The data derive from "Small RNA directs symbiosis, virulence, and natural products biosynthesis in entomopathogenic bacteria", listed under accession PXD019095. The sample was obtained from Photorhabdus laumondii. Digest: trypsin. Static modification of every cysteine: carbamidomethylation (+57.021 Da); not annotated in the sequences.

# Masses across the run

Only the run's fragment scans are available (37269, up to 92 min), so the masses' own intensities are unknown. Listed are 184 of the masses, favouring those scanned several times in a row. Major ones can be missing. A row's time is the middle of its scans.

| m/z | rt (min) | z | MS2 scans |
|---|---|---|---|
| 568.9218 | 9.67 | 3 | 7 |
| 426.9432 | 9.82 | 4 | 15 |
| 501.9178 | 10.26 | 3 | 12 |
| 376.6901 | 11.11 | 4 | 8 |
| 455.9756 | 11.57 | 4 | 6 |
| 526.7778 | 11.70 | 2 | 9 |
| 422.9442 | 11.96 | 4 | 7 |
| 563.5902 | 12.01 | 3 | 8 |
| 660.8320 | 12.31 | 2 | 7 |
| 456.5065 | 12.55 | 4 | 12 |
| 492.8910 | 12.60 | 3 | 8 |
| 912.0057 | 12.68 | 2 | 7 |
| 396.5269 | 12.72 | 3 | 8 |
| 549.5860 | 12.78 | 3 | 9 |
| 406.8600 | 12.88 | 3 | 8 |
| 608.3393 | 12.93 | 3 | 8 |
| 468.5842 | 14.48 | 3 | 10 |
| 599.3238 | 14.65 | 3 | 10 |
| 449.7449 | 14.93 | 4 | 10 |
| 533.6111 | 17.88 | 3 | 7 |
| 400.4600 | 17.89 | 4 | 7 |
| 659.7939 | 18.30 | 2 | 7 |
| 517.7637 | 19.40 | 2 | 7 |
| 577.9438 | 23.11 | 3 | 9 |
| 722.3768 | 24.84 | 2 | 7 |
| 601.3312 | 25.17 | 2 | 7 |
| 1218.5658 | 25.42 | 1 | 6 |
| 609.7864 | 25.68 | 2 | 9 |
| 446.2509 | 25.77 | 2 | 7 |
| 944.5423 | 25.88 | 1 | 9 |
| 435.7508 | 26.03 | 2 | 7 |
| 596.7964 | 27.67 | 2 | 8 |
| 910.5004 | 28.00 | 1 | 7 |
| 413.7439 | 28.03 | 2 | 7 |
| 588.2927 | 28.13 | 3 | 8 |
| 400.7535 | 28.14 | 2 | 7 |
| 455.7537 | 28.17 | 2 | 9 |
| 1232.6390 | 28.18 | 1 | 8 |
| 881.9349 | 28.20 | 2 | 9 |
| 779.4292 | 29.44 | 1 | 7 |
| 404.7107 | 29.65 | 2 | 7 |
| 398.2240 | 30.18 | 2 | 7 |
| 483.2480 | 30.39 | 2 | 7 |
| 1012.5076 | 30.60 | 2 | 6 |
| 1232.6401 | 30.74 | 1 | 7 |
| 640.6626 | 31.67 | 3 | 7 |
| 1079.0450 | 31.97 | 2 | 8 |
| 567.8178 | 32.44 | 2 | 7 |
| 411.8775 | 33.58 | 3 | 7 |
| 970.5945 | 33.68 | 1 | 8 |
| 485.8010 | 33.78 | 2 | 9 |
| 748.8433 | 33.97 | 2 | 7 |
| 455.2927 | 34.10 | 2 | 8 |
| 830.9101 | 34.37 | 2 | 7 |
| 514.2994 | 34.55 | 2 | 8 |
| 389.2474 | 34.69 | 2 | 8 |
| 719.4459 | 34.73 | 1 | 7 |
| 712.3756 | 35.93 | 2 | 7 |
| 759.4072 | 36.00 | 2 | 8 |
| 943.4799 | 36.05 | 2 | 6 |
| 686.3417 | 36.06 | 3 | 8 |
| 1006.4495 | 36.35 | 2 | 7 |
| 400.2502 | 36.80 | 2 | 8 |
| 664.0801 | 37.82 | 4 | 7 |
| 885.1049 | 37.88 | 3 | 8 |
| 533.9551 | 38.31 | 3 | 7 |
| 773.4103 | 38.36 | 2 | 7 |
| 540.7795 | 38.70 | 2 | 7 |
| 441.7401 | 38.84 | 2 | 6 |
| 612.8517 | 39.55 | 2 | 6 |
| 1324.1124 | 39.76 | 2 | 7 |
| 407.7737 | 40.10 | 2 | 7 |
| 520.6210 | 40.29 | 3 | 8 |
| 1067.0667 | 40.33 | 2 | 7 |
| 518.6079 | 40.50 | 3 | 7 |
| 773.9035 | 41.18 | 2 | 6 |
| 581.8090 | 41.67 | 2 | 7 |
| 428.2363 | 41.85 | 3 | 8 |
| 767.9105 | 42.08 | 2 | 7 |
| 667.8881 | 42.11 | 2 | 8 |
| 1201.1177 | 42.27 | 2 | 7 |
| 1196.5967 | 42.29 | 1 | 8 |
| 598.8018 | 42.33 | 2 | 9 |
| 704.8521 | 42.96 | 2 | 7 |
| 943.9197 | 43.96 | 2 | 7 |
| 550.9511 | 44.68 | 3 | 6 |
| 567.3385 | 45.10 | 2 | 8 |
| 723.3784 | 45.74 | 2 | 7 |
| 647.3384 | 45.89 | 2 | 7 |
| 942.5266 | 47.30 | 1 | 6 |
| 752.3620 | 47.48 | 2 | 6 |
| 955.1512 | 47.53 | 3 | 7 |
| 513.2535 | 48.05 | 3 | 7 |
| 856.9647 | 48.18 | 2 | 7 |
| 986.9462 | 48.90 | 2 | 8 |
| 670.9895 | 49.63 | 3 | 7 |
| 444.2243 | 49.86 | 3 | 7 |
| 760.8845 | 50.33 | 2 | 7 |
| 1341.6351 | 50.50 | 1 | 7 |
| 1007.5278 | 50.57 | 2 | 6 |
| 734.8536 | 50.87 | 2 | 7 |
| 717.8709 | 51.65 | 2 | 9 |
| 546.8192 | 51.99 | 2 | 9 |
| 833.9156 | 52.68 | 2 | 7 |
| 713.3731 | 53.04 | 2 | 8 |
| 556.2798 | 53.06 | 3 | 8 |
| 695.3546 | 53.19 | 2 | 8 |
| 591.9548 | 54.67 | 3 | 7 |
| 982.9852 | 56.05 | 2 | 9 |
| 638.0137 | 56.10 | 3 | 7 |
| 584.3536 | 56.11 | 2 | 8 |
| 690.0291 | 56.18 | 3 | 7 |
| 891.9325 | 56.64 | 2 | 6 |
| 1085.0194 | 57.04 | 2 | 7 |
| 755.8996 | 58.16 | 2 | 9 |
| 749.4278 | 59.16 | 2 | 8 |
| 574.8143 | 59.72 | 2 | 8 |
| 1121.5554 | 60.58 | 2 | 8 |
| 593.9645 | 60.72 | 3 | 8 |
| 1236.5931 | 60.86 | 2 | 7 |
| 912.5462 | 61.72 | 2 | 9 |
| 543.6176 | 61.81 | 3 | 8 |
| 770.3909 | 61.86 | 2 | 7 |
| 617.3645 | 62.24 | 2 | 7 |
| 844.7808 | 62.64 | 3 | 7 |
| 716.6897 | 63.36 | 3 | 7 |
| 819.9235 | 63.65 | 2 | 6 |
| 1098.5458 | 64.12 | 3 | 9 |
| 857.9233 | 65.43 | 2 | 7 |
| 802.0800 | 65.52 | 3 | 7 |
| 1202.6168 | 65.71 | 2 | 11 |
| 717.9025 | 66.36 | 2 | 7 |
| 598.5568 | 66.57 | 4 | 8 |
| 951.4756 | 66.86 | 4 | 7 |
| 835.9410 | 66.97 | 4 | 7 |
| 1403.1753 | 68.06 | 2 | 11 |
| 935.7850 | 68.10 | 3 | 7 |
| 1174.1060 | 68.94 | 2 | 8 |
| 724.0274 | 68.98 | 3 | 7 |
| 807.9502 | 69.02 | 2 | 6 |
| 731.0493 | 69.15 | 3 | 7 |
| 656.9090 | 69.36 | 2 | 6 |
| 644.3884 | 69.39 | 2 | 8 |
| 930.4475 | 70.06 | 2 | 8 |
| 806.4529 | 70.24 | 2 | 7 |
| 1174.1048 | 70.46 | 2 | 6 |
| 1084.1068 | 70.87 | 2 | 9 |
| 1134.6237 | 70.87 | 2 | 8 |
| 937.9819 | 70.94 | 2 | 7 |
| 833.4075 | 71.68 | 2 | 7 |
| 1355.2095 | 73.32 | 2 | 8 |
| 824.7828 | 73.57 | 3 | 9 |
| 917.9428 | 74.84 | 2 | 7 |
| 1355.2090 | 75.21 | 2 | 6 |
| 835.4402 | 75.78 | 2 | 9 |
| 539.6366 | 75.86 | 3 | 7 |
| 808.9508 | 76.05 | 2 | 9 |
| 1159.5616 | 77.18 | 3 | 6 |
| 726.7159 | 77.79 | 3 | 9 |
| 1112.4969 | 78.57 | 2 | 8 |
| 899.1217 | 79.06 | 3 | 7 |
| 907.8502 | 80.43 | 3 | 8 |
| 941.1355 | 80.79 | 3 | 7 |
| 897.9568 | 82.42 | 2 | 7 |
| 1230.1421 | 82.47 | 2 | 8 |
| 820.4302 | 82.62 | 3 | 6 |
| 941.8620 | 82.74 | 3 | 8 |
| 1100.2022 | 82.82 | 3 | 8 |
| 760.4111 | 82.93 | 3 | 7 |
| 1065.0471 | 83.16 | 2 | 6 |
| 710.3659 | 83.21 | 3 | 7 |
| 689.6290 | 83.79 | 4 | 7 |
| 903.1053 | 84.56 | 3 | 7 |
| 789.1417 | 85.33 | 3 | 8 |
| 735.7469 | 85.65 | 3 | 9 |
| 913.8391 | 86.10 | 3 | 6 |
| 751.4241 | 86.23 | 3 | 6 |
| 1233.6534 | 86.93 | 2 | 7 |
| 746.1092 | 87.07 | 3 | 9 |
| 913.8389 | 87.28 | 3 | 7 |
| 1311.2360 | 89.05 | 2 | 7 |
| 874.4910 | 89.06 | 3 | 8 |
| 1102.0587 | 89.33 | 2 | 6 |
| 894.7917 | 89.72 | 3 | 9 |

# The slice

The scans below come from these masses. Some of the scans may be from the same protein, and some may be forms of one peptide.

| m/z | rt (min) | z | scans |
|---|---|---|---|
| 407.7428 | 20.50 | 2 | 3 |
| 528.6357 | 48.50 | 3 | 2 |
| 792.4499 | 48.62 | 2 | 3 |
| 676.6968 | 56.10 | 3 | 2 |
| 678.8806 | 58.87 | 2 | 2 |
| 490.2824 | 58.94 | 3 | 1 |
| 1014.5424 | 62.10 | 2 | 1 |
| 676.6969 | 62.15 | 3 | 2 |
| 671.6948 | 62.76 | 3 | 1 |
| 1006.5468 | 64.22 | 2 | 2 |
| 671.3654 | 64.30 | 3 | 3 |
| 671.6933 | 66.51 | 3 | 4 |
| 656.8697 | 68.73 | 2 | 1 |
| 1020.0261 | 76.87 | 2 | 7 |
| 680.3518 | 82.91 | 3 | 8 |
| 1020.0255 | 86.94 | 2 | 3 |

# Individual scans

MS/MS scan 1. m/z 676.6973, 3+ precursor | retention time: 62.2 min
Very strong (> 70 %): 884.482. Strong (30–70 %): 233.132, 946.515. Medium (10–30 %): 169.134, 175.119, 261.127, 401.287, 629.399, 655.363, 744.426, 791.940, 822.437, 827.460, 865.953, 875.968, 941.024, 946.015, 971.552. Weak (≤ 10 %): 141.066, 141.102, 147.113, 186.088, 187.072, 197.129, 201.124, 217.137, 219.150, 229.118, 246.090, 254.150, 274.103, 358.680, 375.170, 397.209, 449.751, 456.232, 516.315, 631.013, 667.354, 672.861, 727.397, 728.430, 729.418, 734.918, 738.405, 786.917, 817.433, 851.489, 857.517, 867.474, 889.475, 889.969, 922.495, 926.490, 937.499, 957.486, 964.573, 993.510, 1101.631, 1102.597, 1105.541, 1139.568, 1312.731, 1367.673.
Sequences that fit:
1) M[+15.9949]INANRPIMNLDLDLLR (0.99)
From: Transcriptional regulator LrhA (lrhA, A0A6L9JNX2)
Interpreted peaks: 175.119 -> y(1); 186.088 -> internal NA; 197.129 -> b(2)-CH4SO; 201.124 -> internal LD-CO; 229.118 -> internal LD; 233.132 -> a(2); 246.090 -> internal MN; 261.127 -> b(2); 358.680 -> b(6) 2+; 375.170 -> b(3); 401.287 -> y(3); 456.232 -> internal NANR; 516.315 -> y(4); 629.399 -> y(5); 655.363 -> prec-CH4SO 3+; 727.397 -> y(6)-NH3; 734.918 -> y(12) 2+; 744.426 -> y(6); 791.940 -> y(13) 2+; 827.460 -> y(14) 2+; 857.517 -> y(7); 875.968 -> y(15)-NH3 2+; 884.482 -> y(15) 2+; 926.490 -> b(8); 941.024 -> y(16) 2+; 971.552 -> y(8); 1102.597 -> y(9); 1312.731 -> y(11)
Another precursor seems to contribute: ADLSADINEHLIVELYSK/3 at m/z 677.35, with 147.113 -> y(1); 187.072 -> b(2); 397.209 -> y(3); 738.405 -> y(6); 851.489 -> y(7); 964.573 -> y(8); 1101.631 -> y(9)

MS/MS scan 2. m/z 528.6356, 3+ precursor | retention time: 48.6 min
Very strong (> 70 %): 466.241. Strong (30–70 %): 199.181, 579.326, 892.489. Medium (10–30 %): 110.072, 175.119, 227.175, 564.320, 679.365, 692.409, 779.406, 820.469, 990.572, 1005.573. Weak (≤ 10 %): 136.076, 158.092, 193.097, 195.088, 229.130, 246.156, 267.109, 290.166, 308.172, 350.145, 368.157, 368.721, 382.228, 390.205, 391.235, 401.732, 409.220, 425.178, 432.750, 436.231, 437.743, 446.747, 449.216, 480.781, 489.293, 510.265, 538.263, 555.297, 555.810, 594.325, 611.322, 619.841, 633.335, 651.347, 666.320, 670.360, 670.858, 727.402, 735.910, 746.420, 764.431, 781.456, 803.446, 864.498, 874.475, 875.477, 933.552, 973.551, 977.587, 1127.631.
Sequences that fit:
1) LLTEHGLQLLGYAR (0.99)
From: Transcriptional regulator LrhA (lrhA, A0A6L9JNX2)
Interpreted peaks: 110.072 -> immonium H; 136.076 -> immonium Y; 158.092 -> y(1)-NH3; 175.119 -> y(1); 195.088 -> internal HG; 199.181 -> a(2); 227.175 -> b(2); 229.130 -> y(2)-NH3; 246.156 -> y(2); 267.109 -> internal EH; 290.166 -> y(5) 2+; 308.172 -> internal HGL; 350.145 -> internal TEH-H2O; 368.157 -> internal TEH; 409.220 -> y(3); 425.178 -> internal TEHG; 436.231 -> internal HGLQ; 437.743 -> b(8)-H2O 2+; 446.747 -> b(8) 2+; 449.216 -> y(4)-NH3; 466.241 -> y(4); 555.810 -> y(10)-NH3 2+; 564.320 -> y(10) 2+; 579.326 -> y(5); 594.325 -> b(5); 619.841 -> y(11)-H2O 2+; 633.335 -> b(6)-H2O; 651.347 -> b(6); 670.360 -> y(12)-H2O 2+; 670.858 -> y(12)-NH3 2+; 679.365 -> y(12) 2+; 692.409 -> y(6); 735.910 -> y(13) 2+; 746.420 -> b(7)-H2O; 764.431 -> b(7); 803.446 -> y(7)-NH3; 820.469 -> y(7); 864.498 -> a(8); 874.475 -> b(8)-H2O; 875.477 -> b(8)-H2O isotope; 892.489 -> b(8); 933.552 -> y(8); 973.551 -> y(9)-NH3; 977.587 -> a(9); 990.572 -> y(9); 1005.573 -> b(9); 1127.631 -> y(10)

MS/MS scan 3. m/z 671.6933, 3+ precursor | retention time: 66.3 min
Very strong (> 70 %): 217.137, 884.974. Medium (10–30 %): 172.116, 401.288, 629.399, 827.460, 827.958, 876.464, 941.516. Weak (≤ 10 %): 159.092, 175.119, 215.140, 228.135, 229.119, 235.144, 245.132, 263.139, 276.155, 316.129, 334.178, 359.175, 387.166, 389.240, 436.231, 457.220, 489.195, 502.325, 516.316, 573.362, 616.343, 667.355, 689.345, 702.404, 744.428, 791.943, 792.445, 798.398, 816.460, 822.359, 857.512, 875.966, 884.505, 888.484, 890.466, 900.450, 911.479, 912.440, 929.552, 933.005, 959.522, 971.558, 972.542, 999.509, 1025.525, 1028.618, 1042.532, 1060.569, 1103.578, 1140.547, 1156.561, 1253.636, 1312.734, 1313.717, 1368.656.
Compared with scan 1, the neutral mass is about 15.01 Da lighter. Shared peaks include scan 1's y(1), y(3), y(4), y(5), y(6), y(7), y(8) and y(11). Moved by the same mass: scan 1's b(8) to 911.479.
Sequences that fit:
1) MINAN[+0.9840]RPIMNLDLDLLR (0.70)
2) MIN[+0.9840]ANRPIMNLDLDLLR (0.15)
3) MINANRPIMN[+0.9840]LDLDLLR (0.10)
The fragments leave the site open.
From: Transcriptional regulator LrhA (lrhA, A0A6L9JNX2)
Interpreted peaks for the leading candidate: 175.119 -> y(1); 217.137 -> a(2); 228.135 -> internal IN; 229.119 -> internal LD; 245.132 -> b(2); 359.175 -> b(3); 401.288 -> y(3); 457.220 -> internal NAN[+0.9840]R; 516.316 -> y(4); 629.399 -> y(5); 744.428 -> y(6); 798.398 -> b(7); 827.958 -> y(14) 2+; 857.512 -> y(7); 875.966 -> y(15)-H2O 2+; 876.464 -> y(15)-NH3 2+; 884.974 -> y(15) 2+; 911.479 -> b(8); 933.005 -> y(16)-NH3 2+; 941.516 -> y(16) 2+; 971.558 -> y(8); 1156.561 -> b(10); 1312.734 -> y(11); 1313.717 -> y(11) isotope

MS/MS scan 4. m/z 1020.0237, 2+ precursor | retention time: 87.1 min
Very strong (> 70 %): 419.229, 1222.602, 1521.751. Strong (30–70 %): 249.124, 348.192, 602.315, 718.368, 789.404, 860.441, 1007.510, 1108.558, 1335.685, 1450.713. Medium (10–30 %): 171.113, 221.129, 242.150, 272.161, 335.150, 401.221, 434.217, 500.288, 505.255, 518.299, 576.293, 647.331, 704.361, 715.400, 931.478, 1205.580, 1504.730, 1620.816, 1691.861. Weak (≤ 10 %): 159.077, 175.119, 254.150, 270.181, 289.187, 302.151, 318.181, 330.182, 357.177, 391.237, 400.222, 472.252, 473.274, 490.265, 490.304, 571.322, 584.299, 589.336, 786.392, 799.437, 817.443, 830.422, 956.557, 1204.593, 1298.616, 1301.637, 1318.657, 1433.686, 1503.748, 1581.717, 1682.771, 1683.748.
Sequences that fit:
1) TFVAVADLNTFAAAAAAVCR (0.99)
From: Transcriptional regulator LrhA (lrhA, A0A6L9JNX2)
Interpreted peaks: 171.113 -> internal VA; 175.119 -> y(1); 221.129 -> a(2); 242.150 -> internal AVA; 249.124 -> b(2); 270.181 -> internal VAV; 318.181 -> internal FVA; 330.182 -> b(3)-H2O; 335.150 -> y(2); 348.192 -> b(3); 357.177 -> internal AVAD; 391.237 -> a(4); 401.221 -> b(4)-H2O; 419.229 -> b(4); 434.217 -> y(3); 490.304 -> a(5); 500.288 -> b(5)-H2O; 505.255 -> y(4); 518.299 -> b(5); 571.322 -> b(6)-H2O; 576.293 -> y(5); 589.336 -> b(6); 647.331 -> y(6); 704.361 -> b(7); 718.368 -> y(7); 789.404 -> y(8); 799.437 -> b(8)-H2O; 817.443 -> b(8); 860.441 -> y(9); 1007.510 -> y(10); 1108.558 -> y(11); 1204.593 -> y(12)-H2O; 1205.580 -> y(12)-NH3; 1222.602 -> y(12); 1318.657 -> y(13)-NH3; 1335.685 -> y(13); 1433.686 -> y(14)-NH3; 1450.713 -> y(14); 1503.748 -> y(15)-H2O; 1504.730 -> y(15)-NH3; 1521.751 -> y(15); 1620.816 -> y(16); 1691.861 -> y(17)

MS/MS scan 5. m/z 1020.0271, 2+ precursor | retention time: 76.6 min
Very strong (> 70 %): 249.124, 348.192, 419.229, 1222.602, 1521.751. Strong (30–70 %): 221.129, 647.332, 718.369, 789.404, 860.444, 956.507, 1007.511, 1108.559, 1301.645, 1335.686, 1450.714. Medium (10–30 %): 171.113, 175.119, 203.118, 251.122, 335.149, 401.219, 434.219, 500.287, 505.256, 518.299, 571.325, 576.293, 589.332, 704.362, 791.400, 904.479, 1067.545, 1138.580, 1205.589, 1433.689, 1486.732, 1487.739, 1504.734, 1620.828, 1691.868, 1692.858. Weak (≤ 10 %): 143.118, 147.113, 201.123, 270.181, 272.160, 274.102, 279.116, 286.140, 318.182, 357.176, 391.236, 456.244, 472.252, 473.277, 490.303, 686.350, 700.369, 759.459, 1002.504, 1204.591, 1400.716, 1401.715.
Same precursor as scan 4, but 10 min earlier. Recurring here: scan 4's y(10), y(11), y(12), y(13), y(14), y(15), y(16) and y(17).
Sequences that fit:
1) TFVAVADLNTFAAAAAAVCR (0.99)
From: Transcriptional regulator LrhA (lrhA, A0A6L9JNX2)
Interpreted peaks: 143.118 -> internal VA-CO; 171.113 -> internal VA; 175.119 -> y(1); 221.129 -> a(2); 249.124 -> b(2); 270.181 -> internal VAV; 286.140 -> internal VAD; 318.182 -> internal FVA; 335.149 -> y(2); 348.192 -> b(3); 357.176 -> internal AVAD; 391.236 -> a(4); 401.219 -> b(4)-H2O; 419.229 -> b(4); 434.219 -> y(3); 490.303 -> a(5); 500.287 -> b(5)-H2O; 505.256 -> y(4); 518.299 -> b(5); 571.325 -> b(6)-H2O; 576.293 -> y(5); 589.332 -> b(6); 647.332 -> y(6); 686.350 -> b(7)-H2O; 704.362 -> b(7); 718.369 -> y(7); 789.404 -> y(8); 860.444 -> y(9); 1007.511 -> y(10); 1108.559 -> y(11); 1204.591 -> y(12)-H2O; 1222.602 -> y(12); 1335.686 -> y(13); 1433.689 -> y(14)-NH3; 1450.714 -> y(14); 1504.734 -> y(15)-NH3; 1521.751 -> y(15); 1620.828 -> y(16); 1691.868 -> y(17); 1692.858 -> y(17) isotope

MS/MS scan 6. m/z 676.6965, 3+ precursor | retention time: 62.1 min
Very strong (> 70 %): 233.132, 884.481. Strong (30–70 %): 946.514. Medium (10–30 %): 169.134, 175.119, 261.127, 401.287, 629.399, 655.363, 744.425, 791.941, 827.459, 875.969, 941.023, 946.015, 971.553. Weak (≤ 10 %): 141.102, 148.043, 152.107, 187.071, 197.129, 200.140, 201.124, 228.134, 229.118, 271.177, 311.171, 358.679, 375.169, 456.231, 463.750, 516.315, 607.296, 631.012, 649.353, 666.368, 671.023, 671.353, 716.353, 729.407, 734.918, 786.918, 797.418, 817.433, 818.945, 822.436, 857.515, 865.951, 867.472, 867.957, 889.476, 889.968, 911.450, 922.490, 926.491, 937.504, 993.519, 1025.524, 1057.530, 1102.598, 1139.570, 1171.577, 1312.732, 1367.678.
Same precursor as scan 1 and at about the same time. Shared peaks include that scan's y(8), y(9), y(11), y(12) 2+, y(13) 2+, y(14) 2+, y(15) 2+ and y(16) 2+.
Sequences that fit:
1) M[+15.9949]INANRPIMNLDLDLLR (0.99)
From: Transcriptional regulator LrhA (lrhA, A0A6L9JNX2)
Interpreted peaks: 175.119 -> y(1); 197.129 -> b(2)-CH4SO; 200.140 -> internal IN-CO; 201.124 -> internal LD-CO; 228.134 -> internal IN; 229.118 -> internal LD; 233.132 -> a(2); 261.127 -> b(2); 271.177 -> y(2)-NH3; 311.171 -> b(3)-CH4SO; 358.679 -> b(6) 2+; 375.169 -> b(3); 401.287 -> y(3); 456.231 -> internal NANR; 463.750 -> b(8) 2+; 516.315 -> y(4); 629.399 -> y(5); 655.363 -> prec-CH4SO 3+; 671.023 -> prec-NH3 3+; 671.353 -> prec-NH3 3+ isotope; 716.353 -> b(6); 734.918 -> y(12) 2+; 744.425 -> y(6); 791.941 -> y(13) 2+; 818.945 -> y(14)-NH3 2+; 827.459 -> y(14) 2+; 857.515 -> y(7); 875.969 -> y(15)-NH3 2+; 884.481 -> y(15) 2+; 926.491 -> b(8); 941.023 -> y(16) 2+; 971.553 -> y(8); 993.519 -> b(9)-CH4SO; 1057.530 -> b(9); 1102.598 -> y(9); 1171.577 -> b(10); 1312.732 -> y(11)

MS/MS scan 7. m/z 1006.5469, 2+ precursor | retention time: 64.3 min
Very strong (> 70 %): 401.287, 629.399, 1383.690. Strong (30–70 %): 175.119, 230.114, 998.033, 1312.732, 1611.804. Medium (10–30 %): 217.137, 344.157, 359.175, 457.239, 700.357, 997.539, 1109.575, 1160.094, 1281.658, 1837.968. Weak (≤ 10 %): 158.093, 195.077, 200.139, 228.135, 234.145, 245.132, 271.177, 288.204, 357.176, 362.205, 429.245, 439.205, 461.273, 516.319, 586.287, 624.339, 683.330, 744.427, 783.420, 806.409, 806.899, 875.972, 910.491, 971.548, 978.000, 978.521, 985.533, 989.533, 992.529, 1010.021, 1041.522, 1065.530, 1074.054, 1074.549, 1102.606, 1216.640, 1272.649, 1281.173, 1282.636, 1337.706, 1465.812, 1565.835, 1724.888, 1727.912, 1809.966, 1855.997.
Relative to scan 6, this peptide measures about 15.99 Da lighter. Recurring here: scan 6's y(1), y(3), y(4), y(5), y(6), y(8) and y(11). Moved by the same mass: scan 6's b(2) to 245.132, b(3) to 359.175, b(6) to 700.357, b(8) to 910.491.
Sequences that fit:
1) MINANRPIMNLDLDLLR (0.99)
From: Transcriptional regulator LrhA (lrhA, A0A6L9JNX2)
Interpreted peaks: 158.093 -> y(1)-NH3; 175.119 -> y(1); 200.139 -> internal IN-CO; 217.137 -> a(2); 228.135 -> internal IN; 245.132 -> b(2); 271.177 -> y(2)-NH3; 288.204 -> y(2); 359.175 -> b(3); 401.287 -> y(3); 516.319 -> y(4); 629.399 -> y(5); 683.330 -> b(6)-NH3; 700.357 -> b(6); 744.427 -> y(6); 806.409 -> b(14) 2+; 806.899 -> b(14) 2+ isotope; 875.972 -> y(15)-NH3 2+; 910.491 -> b(8); 971.548 -> y(8); 997.539 -> prec-H2O 2+; 998.033 -> prec-NH3 2+; 1312.732 -> y(11); 1383.690 -> b(12); 1611.804 -> b(14); 1724.888 -> b(15); 1809.966 -> a(16); 1837.968 -> b(16)
Another precursor seems to contribute: TQNIELTAQYQFDFGLRPSLAYVQSK/3 at m/z 1006.52, with 230.114 -> b(2); 234.145 -> y(2); 344.157 -> b(3); 362.205 -> y(3); 457.239 -> b(4); 461.273 -> y(4); 586.287 -> b(5); 624.339 -> y(5); 1465.812 -> y(13); 1727.912 -> y(15); 1855.997 -> y(16)

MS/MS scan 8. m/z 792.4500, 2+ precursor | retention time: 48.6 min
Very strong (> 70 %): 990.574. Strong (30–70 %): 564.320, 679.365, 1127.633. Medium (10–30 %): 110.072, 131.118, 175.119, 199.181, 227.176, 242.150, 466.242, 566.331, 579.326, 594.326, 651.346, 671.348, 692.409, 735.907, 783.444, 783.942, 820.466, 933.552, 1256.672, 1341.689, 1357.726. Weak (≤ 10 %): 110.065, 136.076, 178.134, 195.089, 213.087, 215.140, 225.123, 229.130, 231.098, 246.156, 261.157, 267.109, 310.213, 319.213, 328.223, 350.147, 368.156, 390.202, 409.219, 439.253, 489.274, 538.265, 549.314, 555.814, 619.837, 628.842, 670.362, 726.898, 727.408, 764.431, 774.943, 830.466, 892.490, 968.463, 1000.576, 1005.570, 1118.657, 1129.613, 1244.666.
Same neutral mass as scan 2, at another charge and at about the same time. The peaks in common include that scan's y(6), y(7), y(8), y(9), y(10), y(10) 2+, y(12) 2+ and y(13) 2+.
Sequences that fit:
1) LLTEHGLQLLGYAR (0.99)
From: Transcriptional regulator LrhA (lrhA, A0A6L9JNX2)
Interpreted peaks: 110.072 -> immonium H; 136.076 -> immonium Y; 175.119 -> y(1); 195.089 -> internal HG; 199.181 -> a(2); 213.087 -> internal TE-H2O; 215.140 -> internal LT; 227.176 -> b(2); 229.130 -> y(2)-NH3; 231.098 -> internal TE; 242.150 -> internal LQ; 246.156 -> y(2); 267.109 -> internal EH; 310.213 -> b(3)-H2O; 328.223 -> b(3); 350.147 -> internal TEH-H2O; 368.156 -> internal TEH; 409.219 -> y(3); 439.253 -> b(4)-H2O; 466.242 -> y(4); 564.320 -> y(10) 2+; 566.331 -> a(5); 579.326 -> y(5); 594.326 -> b(5); 619.837 -> y(11)-H2O 2+; 628.842 -> y(11) 2+; 651.346 -> b(6); 670.362 -> y(12)-H2O 2+; 679.365 -> y(12) 2+; 692.409 -> y(6); 726.898 -> y(13)-H2O 2+; 727.408 -> y(13)-H2O 2+ isotope; 735.907 -> y(13) 2+; 764.431 -> b(7); 783.444 -> prec-H2O 2+; 783.942 -> prec-NH3 2+; 820.466 -> y(7); 892.490 -> b(8); 933.552 -> y(8); 990.574 -> y(9); 1005.570 -> b(9); 1118.657 -> b(10); 1127.633 -> y(10); 1256.672 -> y(11); 1357.726 -> y(12)

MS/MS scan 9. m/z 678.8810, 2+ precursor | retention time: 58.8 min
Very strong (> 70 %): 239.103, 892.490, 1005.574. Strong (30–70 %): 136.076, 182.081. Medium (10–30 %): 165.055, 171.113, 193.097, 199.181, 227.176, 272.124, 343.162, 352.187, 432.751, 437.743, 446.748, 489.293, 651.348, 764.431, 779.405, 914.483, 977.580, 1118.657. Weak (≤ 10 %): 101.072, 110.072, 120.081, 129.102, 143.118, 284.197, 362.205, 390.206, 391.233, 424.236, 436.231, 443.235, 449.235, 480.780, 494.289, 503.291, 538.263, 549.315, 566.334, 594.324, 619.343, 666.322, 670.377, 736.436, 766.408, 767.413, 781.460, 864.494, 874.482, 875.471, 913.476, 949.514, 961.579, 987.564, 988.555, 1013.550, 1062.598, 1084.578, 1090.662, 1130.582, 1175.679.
Against scan 2, the neutral mass is about 227.14 Da lighter. Recurring here: scan 2's b(2), b(5), b(6), b(7), b(8), b(8) 2+ and b(9). Shifted by that mass: scan 2's y(3) to 182.081 (y(1) here), y(4) to 239.103 (y(2) here), y(5) to 352.187 (y(3) here).
Sequences that fit:
1) LLTEHGLQLLGY (0.99)
From: Transcriptional regulator LrhA (lrhA, A0A6L9JNX2)
Interpreted peaks: 101.072 -> immonium Q; 110.072 -> immonium H; 136.076 -> immonium Y; 143.118 -> internal GL-CO; 171.113 -> internal GL; 182.081 -> y(1); 199.181 -> a(2); 227.176 -> b(2); 239.103 -> y(2); 284.197 -> internal LLG; 352.187 -> y(3); 436.231 -> internal HGLQ; 437.743 -> b(8)-H2O 2+; 446.748 -> b(8) 2+; 494.289 -> b(9)-H2O 2+; 503.291 -> b(9) 2+; 566.334 -> a(5); 594.324 -> b(5); 651.348 -> b(6); 736.436 -> a(7); 764.431 -> b(7); 864.494 -> a(8); 874.482 -> b(8)-H2O; 875.471 -> b(8)-NH3; 892.490 -> b(8); 977.580 -> a(9); 987.564 -> b(9)-H2O; 988.555 -> b(9)-NH3; 1005.574 -> b(9); 1090.662 -> a(10); 1118.657 -> b(10); 1130.582 -> y(10); 1175.679 -> b(11)

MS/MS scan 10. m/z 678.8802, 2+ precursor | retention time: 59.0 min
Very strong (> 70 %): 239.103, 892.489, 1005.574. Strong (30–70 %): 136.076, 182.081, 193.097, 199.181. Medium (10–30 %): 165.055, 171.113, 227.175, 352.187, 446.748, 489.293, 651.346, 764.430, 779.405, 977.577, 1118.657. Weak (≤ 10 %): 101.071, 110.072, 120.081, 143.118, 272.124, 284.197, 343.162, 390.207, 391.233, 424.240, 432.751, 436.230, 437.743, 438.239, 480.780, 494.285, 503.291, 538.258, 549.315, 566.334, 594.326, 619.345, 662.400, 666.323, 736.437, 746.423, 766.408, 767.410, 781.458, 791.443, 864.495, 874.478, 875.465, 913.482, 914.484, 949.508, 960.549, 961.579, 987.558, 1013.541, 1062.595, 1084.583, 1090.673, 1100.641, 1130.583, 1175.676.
The same precursor as scan 9 and at about the same time. The peaks in common include that scan's b(9), b(9) 2+, b(10), b(11), y(1), y(2), y(3) and y(10).
Sequences that fit:
1) LLTEHGLQLLGY (0.99)
From: Transcriptional regulator LrhA (lrhA, A0A6L9JNX2)
Interpreted peaks: 101.071 -> immonium Q; 110.072 -> immonium H; 136.076 -> immonium Y; 143.118 -> internal GL-CO; 171.113 -> internal GL; 182.081 -> y(1); 199.181 -> a(2); 227.175 -> b(2); 239.103 -> y(2); 284.197 -> internal LLG; 352.187 -> y(3); 436.230 -> internal HGLQ; 437.743 -> b(8)-H2O 2+; 438.239 -> b(8)-NH3 2+; 446.748 -> b(8) 2+; 494.285 -> b(9)-H2O 2+; 503.291 -> b(9) 2+; 566.334 -> a(5); 594.326 -> b(5); 651.346 -> b(6); 736.437 -> a(7); 746.423 -> b(7)-H2O; 764.430 -> b(7); 864.495 -> a(8); 874.478 -> b(8)-H2O; 875.465 -> b(8)-NH3; 892.489 -> b(8); 977.577 -> a(9); 987.558 -> b(9)-H2O; 1005.574 -> b(9); 1090.673 -> a(10); 1100.641 -> b(10)-H2O; 1118.657 -> b(10); 1130.583 -> y(10); 1175.676 -> b(11)

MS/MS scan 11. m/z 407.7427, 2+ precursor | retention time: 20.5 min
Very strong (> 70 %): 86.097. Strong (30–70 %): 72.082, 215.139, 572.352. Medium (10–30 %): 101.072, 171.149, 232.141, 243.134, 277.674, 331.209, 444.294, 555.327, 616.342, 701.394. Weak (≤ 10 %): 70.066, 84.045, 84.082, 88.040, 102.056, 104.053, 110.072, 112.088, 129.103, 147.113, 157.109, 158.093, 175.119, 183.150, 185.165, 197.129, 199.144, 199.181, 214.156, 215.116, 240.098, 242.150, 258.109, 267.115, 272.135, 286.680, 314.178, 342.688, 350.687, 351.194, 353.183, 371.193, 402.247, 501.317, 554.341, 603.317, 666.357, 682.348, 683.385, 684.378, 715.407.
Sequences that fit:
1) LEQLVGR (0.99)
From: Transcriptional regulator LrhA (lrhA, A0A6L9JNX2)
Interpreted peaks: 72.082 -> immonium V; 84.045 -> immonium E-H2O; 86.097 -> immonium L/I; 101.072 -> immonium Q; 102.056 -> immonium E; 112.088 -> immonium R-NH3; 157.109 -> y(1)-H2O; 158.093 -> y(1)-NH3; 175.119 -> y(1); 214.156 -> internal QL-CO; 215.116 -> y(2)-NH3; 215.139 -> a(2); 232.141 -> y(2); 240.098 -> internal EQ-H2O; 242.150 -> internal QL; 243.134 -> b(2); 258.109 -> internal EQ; 286.680 -> y(5) 2+; 331.209 -> y(3); 342.688 -> y(6)-NH3 2+; 353.183 -> b(3)-H2O; 371.193 -> b(3); 444.294 -> y(4); 555.327 -> y(5)-NH3; 572.352 -> y(5); 683.385 -> y(6)-H2O; 684.378 -> y(6)-H2O isotope; 701.394 -> y(6)

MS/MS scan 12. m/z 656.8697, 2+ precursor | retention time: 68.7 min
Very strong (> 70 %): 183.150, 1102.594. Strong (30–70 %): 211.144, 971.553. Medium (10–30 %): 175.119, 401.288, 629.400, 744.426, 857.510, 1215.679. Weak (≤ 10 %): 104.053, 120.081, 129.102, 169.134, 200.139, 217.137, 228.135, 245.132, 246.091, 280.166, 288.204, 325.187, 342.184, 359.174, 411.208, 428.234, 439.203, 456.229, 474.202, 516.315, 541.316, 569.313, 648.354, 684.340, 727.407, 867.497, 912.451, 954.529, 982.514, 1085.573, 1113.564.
Relative to scan 7, the neutral mass is about 699.35 Da lighter. Shared peaks include scan 7's y(1), y(2), y(3), y(4), y(5), y(6) and y(8). Shifted by that mass: scan 7's b(12) to 684.340 (b(6) here), b(14) to 912.451 (b(8) here).
Sequences that fit:
1) PIMNLDLDLLR (0.99)
From: Transcriptional regulator LrhA (lrhA, A0A6L9JNX2)
Interpreted peaks: 104.053 -> immonium M; 175.119 -> y(1); 183.150 -> a(2); 200.139 -> internal NL-CO; 211.144 -> b(2); 217.137 -> internal IM-CO; 228.135 -> internal NL; 245.132 -> internal IM; 246.091 -> internal MN; 288.204 -> y(2); 342.184 -> b(3); 359.174 -> internal IMN; 401.288 -> y(3); 428.234 -> a(4); 439.203 -> b(4)-NH3; 456.229 -> b(4); 474.202 -> internal MNLD; 516.315 -> y(4); 541.316 -> a(5); 569.313 -> b(5); 629.400 -> y(5); 648.354 -> prec-NH3 2+; 684.340 -> b(6); 727.407 -> y(6)-NH3; 744.426 -> y(6); 857.510 -> y(7); 912.451 -> b(8); 954.529 -> y(8)-NH3; 971.553 -> y(8); 1085.573 -> y(9)-NH3; 1102.594 -> y(9); 1215.679 -> y(10)

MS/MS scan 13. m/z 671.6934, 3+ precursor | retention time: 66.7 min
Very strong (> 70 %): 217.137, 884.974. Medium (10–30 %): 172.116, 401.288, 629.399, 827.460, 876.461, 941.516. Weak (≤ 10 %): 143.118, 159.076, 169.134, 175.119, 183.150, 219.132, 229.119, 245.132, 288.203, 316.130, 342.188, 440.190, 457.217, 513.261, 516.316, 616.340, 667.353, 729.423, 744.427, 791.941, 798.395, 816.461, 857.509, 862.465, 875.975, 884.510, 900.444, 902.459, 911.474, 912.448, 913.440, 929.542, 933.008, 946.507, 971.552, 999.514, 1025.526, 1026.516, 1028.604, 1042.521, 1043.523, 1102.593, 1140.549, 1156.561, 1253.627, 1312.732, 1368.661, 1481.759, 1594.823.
Relative to scan 7, this peptide measures about 0.98 Da heavier. Recurring here: that scan's y(1), y(2), y(3), y(4), y(5), y(6), y(8) and y(11). Moved by the same mass: scan 7's b(8) to 911.474.
Sequences that fit:
1) MIN[+0.9840]ANRPIMNLDLDLLR (0.99)
From: Transcriptional regulator LrhA (lrhA, A0A6L9JNX2)
Interpreted peaks: 175.119 -> y(1); 217.137 -> a(2); 229.119 -> internal IN[+0.9840]; 245.132 -> b(2); 288.203 -> y(2); 342.188 -> internal ANR; 401.288 -> y(3); 457.217 -> internal N[+0.9840]ANR; 516.316 -> y(4); 629.399 -> y(5); 744.427 -> y(6); 791.941 -> y(13) 2+; 798.395 -> b(7); 827.460 -> y(14) 2+; 857.509 -> y(7); 875.975 -> y(15)-H2O 2+; 876.461 -> y(15)-NH3 2+; 884.974 -> y(15) 2+; 911.474 -> b(8); 933.008 -> y(16)-NH3 2+; 941.516 -> y(16) 2+; 971.552 -> y(8); 1042.521 -> b(9); 1043.523 -> b(9) isotope; 1102.593 -> y(9); 1156.561 -> b(10); 1312.732 -> y(11)

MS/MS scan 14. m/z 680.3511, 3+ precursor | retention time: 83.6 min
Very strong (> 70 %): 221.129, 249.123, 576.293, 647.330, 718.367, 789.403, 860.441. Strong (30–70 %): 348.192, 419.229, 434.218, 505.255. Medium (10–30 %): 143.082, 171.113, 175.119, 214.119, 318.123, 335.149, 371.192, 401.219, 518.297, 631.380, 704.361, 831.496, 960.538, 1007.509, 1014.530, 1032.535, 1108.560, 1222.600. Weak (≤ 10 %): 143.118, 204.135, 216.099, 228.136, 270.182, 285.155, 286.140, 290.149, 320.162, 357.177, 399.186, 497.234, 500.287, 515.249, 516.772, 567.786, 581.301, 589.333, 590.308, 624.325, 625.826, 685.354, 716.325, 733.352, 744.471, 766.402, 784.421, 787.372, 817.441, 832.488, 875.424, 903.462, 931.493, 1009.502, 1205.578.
Same neutral mass as scan 4, at another charge, but 4 min earlier. The peaks in common include scan 4's y(5), y(6), y(7), y(8), y(9), y(10), y(11) and y(12).
Sequences that fit:
1) TFVAVADLNTFAAAAAAVCR (0.99)
From: Transcriptional regulator LrhA (lrhA, A0A6L9JNX2)
Interpreted peaks: 143.082 -> internal AA; 143.118 -> internal VA-CO; 171.113 -> internal VA; 175.119 -> y(1); 214.119 -> internal AAA; 216.099 -> internal NT; 221.129 -> a(2); 228.136 -> internal LN; 249.123 -> b(2); 270.182 -> internal VAV; 285.155 -> internal AAAA; 286.140 -> internal VAD; 290.149 -> internal FAA; 318.123 -> y(2)-NH3; 320.162 -> internal TFA; 335.149 -> y(2); 348.192 -> b(3); 357.177 -> internal AVAD; 401.219 -> b(4)-H2O; 419.229 -> b(4); 434.218 -> y(3); 500.287 -> b(5)-H2O; 505.255 -> y(4); 518.297 -> b(5); 576.293 -> y(5); 589.333 -> b(6); 647.330 -> y(6); 704.361 -> b(7); 718.367 -> y(7); 789.403 -> y(8); 817.441 -> b(8); 860.441 -> y(9); 931.493 -> b(9); 1007.509 -> y(10); 1014.530 -> b(10)-H2O; 1032.535 -> b(10); 1108.560 -> y(11); 1205.578 -> y(12)-NH3; 1222.600 -> y(12)

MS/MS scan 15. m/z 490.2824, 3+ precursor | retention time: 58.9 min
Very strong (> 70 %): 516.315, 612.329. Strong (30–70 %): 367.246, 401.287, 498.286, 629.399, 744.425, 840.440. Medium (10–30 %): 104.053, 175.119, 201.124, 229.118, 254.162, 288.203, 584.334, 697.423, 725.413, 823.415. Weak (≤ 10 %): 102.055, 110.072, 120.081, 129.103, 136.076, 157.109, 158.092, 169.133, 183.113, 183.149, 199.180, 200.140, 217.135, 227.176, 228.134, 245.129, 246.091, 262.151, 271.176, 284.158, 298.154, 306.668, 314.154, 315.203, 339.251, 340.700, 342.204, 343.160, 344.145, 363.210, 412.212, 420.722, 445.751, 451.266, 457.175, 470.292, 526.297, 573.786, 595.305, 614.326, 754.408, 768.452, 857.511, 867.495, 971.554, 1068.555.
Relative to scan 12, this peptide measures about 156.10 Da heavier. Shared peaks include scan 12's y(1), y(2), y(3), y(4), y(5), y(6), y(7) and y(8). Shifted by that mass: scan 12's b(2) to 367.246 (b(3) here), b(3) to 498.286 (b(4) here), b(4) to 612.329 (b(5) here), b(5) to 725.413 (b(6) here), b(6) to 840.440 (b(7) here).
Sequences that fit:
1) RPIMNLDLDLLR (0.99)
From: Transcriptional regulator LrhA (lrhA, A0A6L9JNX2)
Interpreted peaks: 104.053 -> immonium M; 157.109 -> y(1)-H2O; 158.092 -> y(1)-NH3; 175.119 -> y(1); 199.180 -> internal LL-CO; 200.140 -> internal NL-CO; 201.124 -> internal LD-CO; 217.135 -> internal IM-CO; 227.176 -> internal LL; 228.134 -> internal NL; 229.118 -> internal LD; 245.129 -> internal IM; 246.091 -> internal MN; 254.162 -> b(2); 271.176 -> y(2)-NH3; 288.203 -> y(2); 298.154 -> b(5)-NH3 2+; 306.668 -> b(5) 2+; 315.203 -> y(5) 2+; 339.251 -> a(3); 342.204 -> internal LDL; 343.160 -> internal NLD; 344.145 -> internal DLD; 363.210 -> b(6) 2+; 367.246 -> b(3); 401.287 -> y(3); 412.212 -> b(7)-NH3 2+; 420.722 -> b(7) 2+; 470.292 -> a(4); 498.286 -> b(4); 516.315 -> y(4); 584.334 -> a(5); 595.305 -> b(5)-NH3; 612.329 -> b(5); 629.399 -> y(5); 697.423 -> a(6); 725.413 -> b(6); 744.425 -> y(6); 823.415 -> b(7)-NH3; 840.440 -> b(7); 857.511 -> y(7); 971.554 -> y(8); 1068.555 -> b(9)

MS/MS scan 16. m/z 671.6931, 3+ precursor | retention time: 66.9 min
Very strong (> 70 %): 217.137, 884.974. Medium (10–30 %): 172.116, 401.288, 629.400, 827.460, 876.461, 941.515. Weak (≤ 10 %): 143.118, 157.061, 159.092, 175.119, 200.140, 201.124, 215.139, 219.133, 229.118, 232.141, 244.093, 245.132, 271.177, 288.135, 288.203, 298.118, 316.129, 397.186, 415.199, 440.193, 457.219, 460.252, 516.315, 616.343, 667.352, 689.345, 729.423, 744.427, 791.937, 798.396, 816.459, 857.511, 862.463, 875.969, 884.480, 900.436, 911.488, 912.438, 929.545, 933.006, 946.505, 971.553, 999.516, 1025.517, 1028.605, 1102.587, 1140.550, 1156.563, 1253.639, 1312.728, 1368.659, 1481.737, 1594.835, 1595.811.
The same precursor as scan 13 and at about the same time. Shared peaks include that scan's y(7), y(8), y(9), y(11), y(13) 2+, y(14) 2+, y(15) 2+ and y(16) 2+.
Sequences that fit:
1) MIN[+0.9840]ANRPIMNLDLDLLR (0.99)
From: Transcriptional regulator LrhA (lrhA, A0A6L9JNX2)
Interpreted peaks: 175.119 -> y(1); 201.124 -> internal IN[+0.9840]-CO; 217.137 -> a(2); 229.118 -> internal IN[+0.9840]; 245.132 -> b(2); 271.177 -> y(2)-NH3; 288.203 -> y(2); 401.288 -> y(3); 457.219 -> internal N[+0.9840]ANR; 516.315 -> y(4); 629.400 -> y(5); 744.427 -> y(6); 791.937 -> y(13) 2+; 798.396 -> b(7); 827.460 -> y(14) 2+; 857.511 -> y(7); 875.969 -> y(15)-H2O 2+; 876.461 -> y(15)-NH3 2+; 884.974 -> y(15) 2+; 933.006 -> y(16)-NH3 2+; 941.515 -> y(16) 2+; 971.553 -> y(8); 1102.587 -> y(9); 1156.563 -> b(10); 1312.728 -> y(11)

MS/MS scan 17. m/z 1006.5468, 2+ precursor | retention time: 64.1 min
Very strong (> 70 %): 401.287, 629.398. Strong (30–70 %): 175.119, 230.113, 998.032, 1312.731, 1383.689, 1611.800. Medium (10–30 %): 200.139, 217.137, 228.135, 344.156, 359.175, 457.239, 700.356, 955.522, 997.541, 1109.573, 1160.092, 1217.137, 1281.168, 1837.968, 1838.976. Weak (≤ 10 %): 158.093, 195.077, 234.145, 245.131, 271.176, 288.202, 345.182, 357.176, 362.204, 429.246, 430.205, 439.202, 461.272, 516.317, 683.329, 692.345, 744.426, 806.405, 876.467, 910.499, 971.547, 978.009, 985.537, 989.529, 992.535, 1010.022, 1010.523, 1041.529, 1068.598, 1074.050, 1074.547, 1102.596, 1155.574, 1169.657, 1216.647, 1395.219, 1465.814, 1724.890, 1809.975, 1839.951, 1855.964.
Same precursor as scan 7 and at about the same time. Shared peaks include that scan's y(1), y(2), y(3), y(4), y(5), y(6), y(8) and y(11).
Sequences that fit:
1) MINANRPIMNLDLDLLR (0.99)
From: Transcriptional regulator LrhA (lrhA, A0A6L9JNX2)
Interpreted peaks: 158.093 -> y(1)-NH3; 175.119 -> y(1); 200.139 -> internal IN-CO; 217.137 -> a(2); 228.135 -> internal IN; 245.131 -> b(2); 271.176 -> y(2)-NH3; 288.202 -> y(2); 359.175 -> b(3); 401.287 -> y(3); 516.317 -> y(4); 629.398 -> y(5); 683.329 -> b(6)-NH3; 692.345 -> b(12) 2+; 700.356 -> b(6); 744.426 -> y(6); 806.405 -> b(14) 2+; 910.499 -> b(8); 971.547 -> y(8); 997.541 -> prec-H2O 2+; 998.032 -> prec-NH3 2+; 1041.529 -> b(9); 1102.596 -> y(9); 1155.574 -> b(10); 1312.731 -> y(11); 1383.689 -> b(12); 1611.800 -> b(14); 1724.890 -> b(15); 1809.975 -> a(16); 1837.968 -> b(16); 1838.976 -> b(16) isotope; 1839.951 -> b(16) 2nd isotope
Another precursor seems to contribute: TQNIELTAQYQFDFGLRPSLAYVQSK/3 at m/z 1006.52, with 230.113 -> b(2); 234.145 -> y(2); 344.156 -> b(3); 362.204 -> y(3); 457.239 -> b(4); 461.272 -> y(4); 992.535 -> y(9); 1465.814 -> y(13); 1855.964 -> y(16)

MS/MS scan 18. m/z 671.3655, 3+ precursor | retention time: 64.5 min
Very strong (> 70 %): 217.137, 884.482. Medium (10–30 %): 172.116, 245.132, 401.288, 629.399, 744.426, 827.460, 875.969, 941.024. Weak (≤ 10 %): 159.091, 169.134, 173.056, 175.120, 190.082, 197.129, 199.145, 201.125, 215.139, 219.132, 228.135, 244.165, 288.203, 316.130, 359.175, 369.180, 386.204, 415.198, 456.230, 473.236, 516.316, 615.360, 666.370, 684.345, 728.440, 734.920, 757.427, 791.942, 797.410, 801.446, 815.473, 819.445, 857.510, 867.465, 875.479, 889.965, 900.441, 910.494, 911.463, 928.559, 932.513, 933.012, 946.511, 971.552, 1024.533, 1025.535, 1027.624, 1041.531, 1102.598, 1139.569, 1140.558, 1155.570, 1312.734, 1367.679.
Same neutral mass as scan 17, in a different charge state and at about the same time. Recurring here: that scan's y(2), y(3), y(4), y(5), y(6), y(8), y(9) and y(11).
Sequences that fit:
1) MINANRPIMNLDLDLLR (0.99)
From: Transcriptional regulator LrhA (lrhA, A0A6L9JNX2)
Interpreted peaks: 175.120 -> y(1); 217.137 -> a(2); 228.135 -> internal IN; 245.132 -> b(2); 288.203 -> y(2); 359.175 -> b(3); 401.288 -> y(3); 456.230 -> internal NANR; 516.316 -> y(4); 629.399 -> y(5); 684.345 -> internal PIMNLD; 734.920 -> y(12) 2+; 744.426 -> y(6); 791.942 -> y(13) 2+; 797.410 -> b(7); 827.460 -> y(14) 2+; 857.510 -> y(7); 875.479 -> y(15)-H2O 2+; 875.969 -> y(15)-NH3 2+; 884.482 -> y(15) 2+; 910.494 -> b(8); 932.513 -> y(16)-NH3 2+; 933.012 -> y(16)-NH3 2+ isotope; 941.024 -> y(16) 2+; 971.552 -> y(8); 1041.531 -> b(9); 1102.598 -> y(9); 1155.570 -> b(10); 1312.734 -> y(11)

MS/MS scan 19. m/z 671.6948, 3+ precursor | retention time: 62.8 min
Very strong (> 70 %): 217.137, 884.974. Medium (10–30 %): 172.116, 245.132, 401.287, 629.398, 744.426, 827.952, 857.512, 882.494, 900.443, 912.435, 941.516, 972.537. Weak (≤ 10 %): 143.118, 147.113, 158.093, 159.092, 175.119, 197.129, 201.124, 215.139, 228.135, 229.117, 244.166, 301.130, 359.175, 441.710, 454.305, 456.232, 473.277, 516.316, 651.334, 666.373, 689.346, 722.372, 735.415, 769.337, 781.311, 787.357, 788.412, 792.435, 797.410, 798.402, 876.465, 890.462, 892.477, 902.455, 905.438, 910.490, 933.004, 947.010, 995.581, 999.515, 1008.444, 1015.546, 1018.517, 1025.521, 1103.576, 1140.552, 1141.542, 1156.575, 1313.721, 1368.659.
Same precursor as scan 13, but 4 min earlier. A modification may sit on another residue here, which would move the fragments between the two sites. Recurring here: that scan's y(1), y(3), y(4), y(5), y(6), y(7), y(15) 2+ and y(16) 2+.
Sequences that fit:
1) MINANRPIMN[+0.9840]LDLDLLR (0.99)
From: Transcriptional regulator LrhA (lrhA, A0A6L9JNX2)
Interpreted peaks: 158.093 -> y(1)-NH3; 175.119 -> y(1); 201.124 -> internal N[+0.9840]L-CO; 217.137 -> a(2); 228.135 -> internal IN; 229.117 -> internal N[+0.9840]L; 245.132 -> b(2); 359.175 -> b(3); 401.287 -> y(3); 456.232 -> internal NANR; 516.316 -> y(4); 629.398 -> y(5); 735.415 -> y(12) 2+; 744.426 -> y(6); 792.435 -> y(13) 2+; 797.410 -> b(7); 798.402 -> b(7) isotope; 827.952 -> y(14) 2+; 857.512 -> y(7); 876.465 -> y(15)-NH3 2+; 882.494 -> a(8); 884.974 -> y(15) 2+; 892.477 -> b(8)-H2O; 910.490 -> b(8); 933.004 -> y(16)-NH3 2+; 941.516 -> y(16) 2+; 972.537 -> y(8); 1103.576 -> y(9); 1313.721 -> y(11)

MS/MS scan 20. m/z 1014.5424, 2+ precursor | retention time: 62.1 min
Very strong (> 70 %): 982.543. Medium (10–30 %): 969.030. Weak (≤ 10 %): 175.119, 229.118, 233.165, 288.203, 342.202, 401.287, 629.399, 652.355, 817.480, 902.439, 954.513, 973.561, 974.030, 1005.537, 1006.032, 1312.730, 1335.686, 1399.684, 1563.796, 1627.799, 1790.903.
Same neutral mass as scan 1, at another charge and at about the same time. Recurring here: scan 1's y(1), y(3), y(5) and y(11).
Sequences that fit:
1) M[+15.9949]INANRPIMNLDLDLLR (0.85)
From: Transcriptional regulator LrhA (lrhA, A0A6L9JNX2)
Interpreted peaks: 175.119 -> y(1); 288.203 -> y(2); 342.202 -> internal LDL; 401.287 -> y(3); 629.399 -> y(5); 652.355 -> b(6)-CH4SO; 982.543 -> prec-CH4SO 2+; 1005.537 -> prec-H2O 2+; 1006.032 -> prec-NH3 2+; 1312.730 -> y(11); 1335.686 -> b(12)-CH4SO; 1399.684 -> b(12); 1563.796 -> b(14)-CH4SO; 1627.799 -> b(14)

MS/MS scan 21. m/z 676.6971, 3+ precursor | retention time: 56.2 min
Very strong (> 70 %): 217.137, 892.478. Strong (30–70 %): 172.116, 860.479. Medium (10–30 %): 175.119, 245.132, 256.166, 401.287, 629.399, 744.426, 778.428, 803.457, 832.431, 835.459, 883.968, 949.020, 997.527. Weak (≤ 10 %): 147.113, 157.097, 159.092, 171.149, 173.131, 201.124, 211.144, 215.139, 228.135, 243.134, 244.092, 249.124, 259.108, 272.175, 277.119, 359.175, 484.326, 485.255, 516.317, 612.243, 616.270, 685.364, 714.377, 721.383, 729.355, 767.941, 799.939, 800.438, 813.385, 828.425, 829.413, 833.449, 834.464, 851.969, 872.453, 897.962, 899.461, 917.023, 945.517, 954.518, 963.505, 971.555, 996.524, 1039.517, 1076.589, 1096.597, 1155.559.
Same precursor as scan 1, but 6 min earlier. A modification may sit on another residue here, which would move the fragments between the two sites. The peaks in common include that scan's y(1), y(3), y(4), y(5), y(6) and y(8).
Sequences that fit:
1) MINANRPIM[+15.9949]NLDLDLLR (0.99)
From: Transcriptional regulator LrhA (lrhA, A0A6L9JNX2)
Interpreted peaks: 175.119 -> y(1); 211.144 -> internal PI; 217.137 -> a(2); 228.135 -> internal IN; 245.132 -> b(2); 359.175 -> b(3); 401.287 -> y(3); 516.317 -> y(4); 629.399 -> y(5); 744.426 -> y(6); 767.941 -> y(13)-CH4SO 2+; 799.939 -> y(13) 2+; 800.438 -> y(13) 2+ isotope; 803.457 -> y(14)-CH4SO 2+; 835.459 -> y(14) 2+; 860.479 -> y(15)-CH4SO 2+; 883.968 -> y(15)-NH3 2+; 892.478 -> y(15) 2+; 917.023 -> y(16)-CH4SO 2+; 949.020 -> y(16) 2+; 954.518 -> y(8)-NH3; 971.555 -> y(8); 1039.517 -> b(9)-H2O

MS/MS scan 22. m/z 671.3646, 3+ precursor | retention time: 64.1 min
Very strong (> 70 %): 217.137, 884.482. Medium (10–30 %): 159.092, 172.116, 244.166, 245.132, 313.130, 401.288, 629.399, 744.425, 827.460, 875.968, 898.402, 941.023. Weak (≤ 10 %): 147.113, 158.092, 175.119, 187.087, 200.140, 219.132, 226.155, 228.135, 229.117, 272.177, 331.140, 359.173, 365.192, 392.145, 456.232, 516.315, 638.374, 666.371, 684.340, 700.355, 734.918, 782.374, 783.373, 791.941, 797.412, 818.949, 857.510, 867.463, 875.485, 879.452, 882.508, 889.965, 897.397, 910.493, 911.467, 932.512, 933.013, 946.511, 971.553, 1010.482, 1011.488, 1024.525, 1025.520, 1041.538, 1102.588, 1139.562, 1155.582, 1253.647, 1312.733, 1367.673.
The same precursor as scan 18 and at about the same time. The peaks in common include scan 18's y(8), y(9), y(11), y(12) 2+, y(13) 2+, y(14) 2+, y(15) 2+ and y(16) 2+.
Sequences that fit:
1) MINANRPIMNLDLDLLR (0.99)
From: Transcriptional regulator LrhA (lrhA, A0A6L9JNX2)
Interpreted peaks: 158.092 -> y(1)-NH3; 175.119 -> y(1); 200.140 -> internal IN-CO; 217.137 -> a(2); 228.135 -> internal IN; 229.117 -> internal LD; 245.132 -> b(2); 359.173 -> b(3); 401.288 -> y(3); 456.232 -> internal NANR; 516.315 -> y(4); 629.399 -> y(5); 684.340 -> internal PIMNLD; 700.355 -> b(6); 734.918 -> y(12) 2+; 744.425 -> y(6); 791.941 -> y(13) 2+; 797.412 -> b(7); 818.949 -> y(14)-NH3 2+; 827.460 -> y(14) 2+; 857.510 -> y(7); 875.968 -> y(15)-NH3 2+; 882.508 -> a(8); 884.482 -> y(15) 2+; 910.493 -> b(8); 932.512 -> y(16)-NH3 2+; 933.013 -> y(16)-NH3 2+ isotope; 941.023 -> y(16) 2+; 971.553 -> y(8); 1041.538 -> b(9); 1102.588 -> y(9); 1155.582 -> b(10); 1312.733 -> y(11)
Another precursor seems to contribute: GSWLDFEFDPK/2 at m/z 670.81, with 147.113 -> y(1); 244.166 -> y(2); 331.140 -> b(3); 782.374 -> y(6); 897.397 -> y(7); 1010.482 -> y(8)

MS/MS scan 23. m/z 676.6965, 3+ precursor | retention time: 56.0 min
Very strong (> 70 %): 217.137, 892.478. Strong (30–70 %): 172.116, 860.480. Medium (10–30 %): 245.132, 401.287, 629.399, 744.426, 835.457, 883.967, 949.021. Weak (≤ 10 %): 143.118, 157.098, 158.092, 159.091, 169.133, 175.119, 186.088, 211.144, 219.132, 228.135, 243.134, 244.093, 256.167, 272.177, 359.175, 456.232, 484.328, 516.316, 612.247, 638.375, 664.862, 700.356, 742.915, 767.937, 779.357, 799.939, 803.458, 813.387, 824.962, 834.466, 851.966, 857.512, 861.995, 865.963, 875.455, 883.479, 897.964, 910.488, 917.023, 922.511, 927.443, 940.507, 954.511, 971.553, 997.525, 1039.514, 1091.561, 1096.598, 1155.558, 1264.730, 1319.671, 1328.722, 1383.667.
Same precursor as scan 6, but 6 min earlier. A modification may sit on another residue here, which would move the fragments between the two sites. Recurring here: that scan's y(1), y(3), y(4), y(5), y(6), y(7) and y(8).
Sequences that fit:
1) MINANRPIM[+15.9949]NLDLDLLR (0.99)
From: Transcriptional regulator LrhA (lrhA, A0A6L9JNX2)
Interpreted peaks: 158.092 -> y(1)-NH3; 175.119 -> y(1); 186.088 -> internal NA; 211.144 -> internal PI; 217.137 -> a(2); 228.135 -> internal IN; 245.132 -> b(2); 359.175 -> b(3); 401.287 -> y(3); 456.232 -> internal NANR; 516.316 -> y(4); 629.399 -> y(5); 664.862 -> y(11) 2+; 700.356 -> b(6); 742.915 -> y(12) 2+; 744.426 -> y(6); 767.937 -> y(13)-CH4SO 2+; 799.939 -> y(13) 2+; 803.458 -> y(14)-CH4SO 2+; 835.457 -> y(14) 2+; 857.512 -> y(7); 860.480 -> y(15)-CH4SO 2+; 883.479 -> y(15)-H2O 2+; 883.967 -> y(15)-NH3 2+; 892.478 -> y(15) 2+; 910.488 -> b(8); 917.023 -> y(16)-CH4SO 2+; 940.507 -> y(16)-NH3 2+; 949.021 -> y(16) 2+; 971.553 -> y(8); 1039.514 -> b(9)-H2O; 1264.730 -> y(11)-CH4SO; 1328.722 -> y(11)

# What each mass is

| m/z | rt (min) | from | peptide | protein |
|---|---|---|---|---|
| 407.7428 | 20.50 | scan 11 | LEQLVGR | lrhA |
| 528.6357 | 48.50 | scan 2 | LLTEHGLQLLGYAR | lrhA |
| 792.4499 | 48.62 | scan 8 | LLTEHGLQLLGYAR | lrhA |
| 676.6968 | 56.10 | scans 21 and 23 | MINANRPIM[+15.9949]NLDLDLLR | lrhA |
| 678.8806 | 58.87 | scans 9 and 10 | LLTEHGLQLLGY | lrhA |
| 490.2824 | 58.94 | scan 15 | RPIMNLDLDLLR | lrhA |
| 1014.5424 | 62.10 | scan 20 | M[+15.9949]INANRPIMNLDLDLLR | lrhA |
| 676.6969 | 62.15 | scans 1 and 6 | M[+15.9949]INANRPIMNLDLDLLR | lrhA |
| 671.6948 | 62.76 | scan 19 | MINANRPIMN[+0.9840]LDLDLLR | lrhA |
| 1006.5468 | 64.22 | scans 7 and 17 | MINANRPIMNLDLDLLR | lrhA |
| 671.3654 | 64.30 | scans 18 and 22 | MINANRPIMNLDLDLLR | lrhA |
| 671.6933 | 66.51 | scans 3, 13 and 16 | MIN[+0.9840]ANRPIMNLDLDLLR | lrhA |
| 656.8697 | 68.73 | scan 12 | PIMNLDLDLLR | lrhA |
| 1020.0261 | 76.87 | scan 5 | TFVAVADLNTFAAAAAAVCR | lrhA |
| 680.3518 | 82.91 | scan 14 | TFVAVADLNTFAAAAAAVCR | lrhA |
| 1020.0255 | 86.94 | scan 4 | TFVAVADLNTFAAAAAAVCR | lrhA |

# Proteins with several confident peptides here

- Scans 1, 2, 3, 4, 5, 6, 7, 8, 9, 10, 11, 12, 13, 14, 15, 16, 17, 18, 19, 20, 21, 22 and 23: 7 peptides of Transcriptional regulator LrhA (lrhA, A0A6L9JNX2). These scans cover residues 1-37, 49-55 and 66-79 of its 309 residues.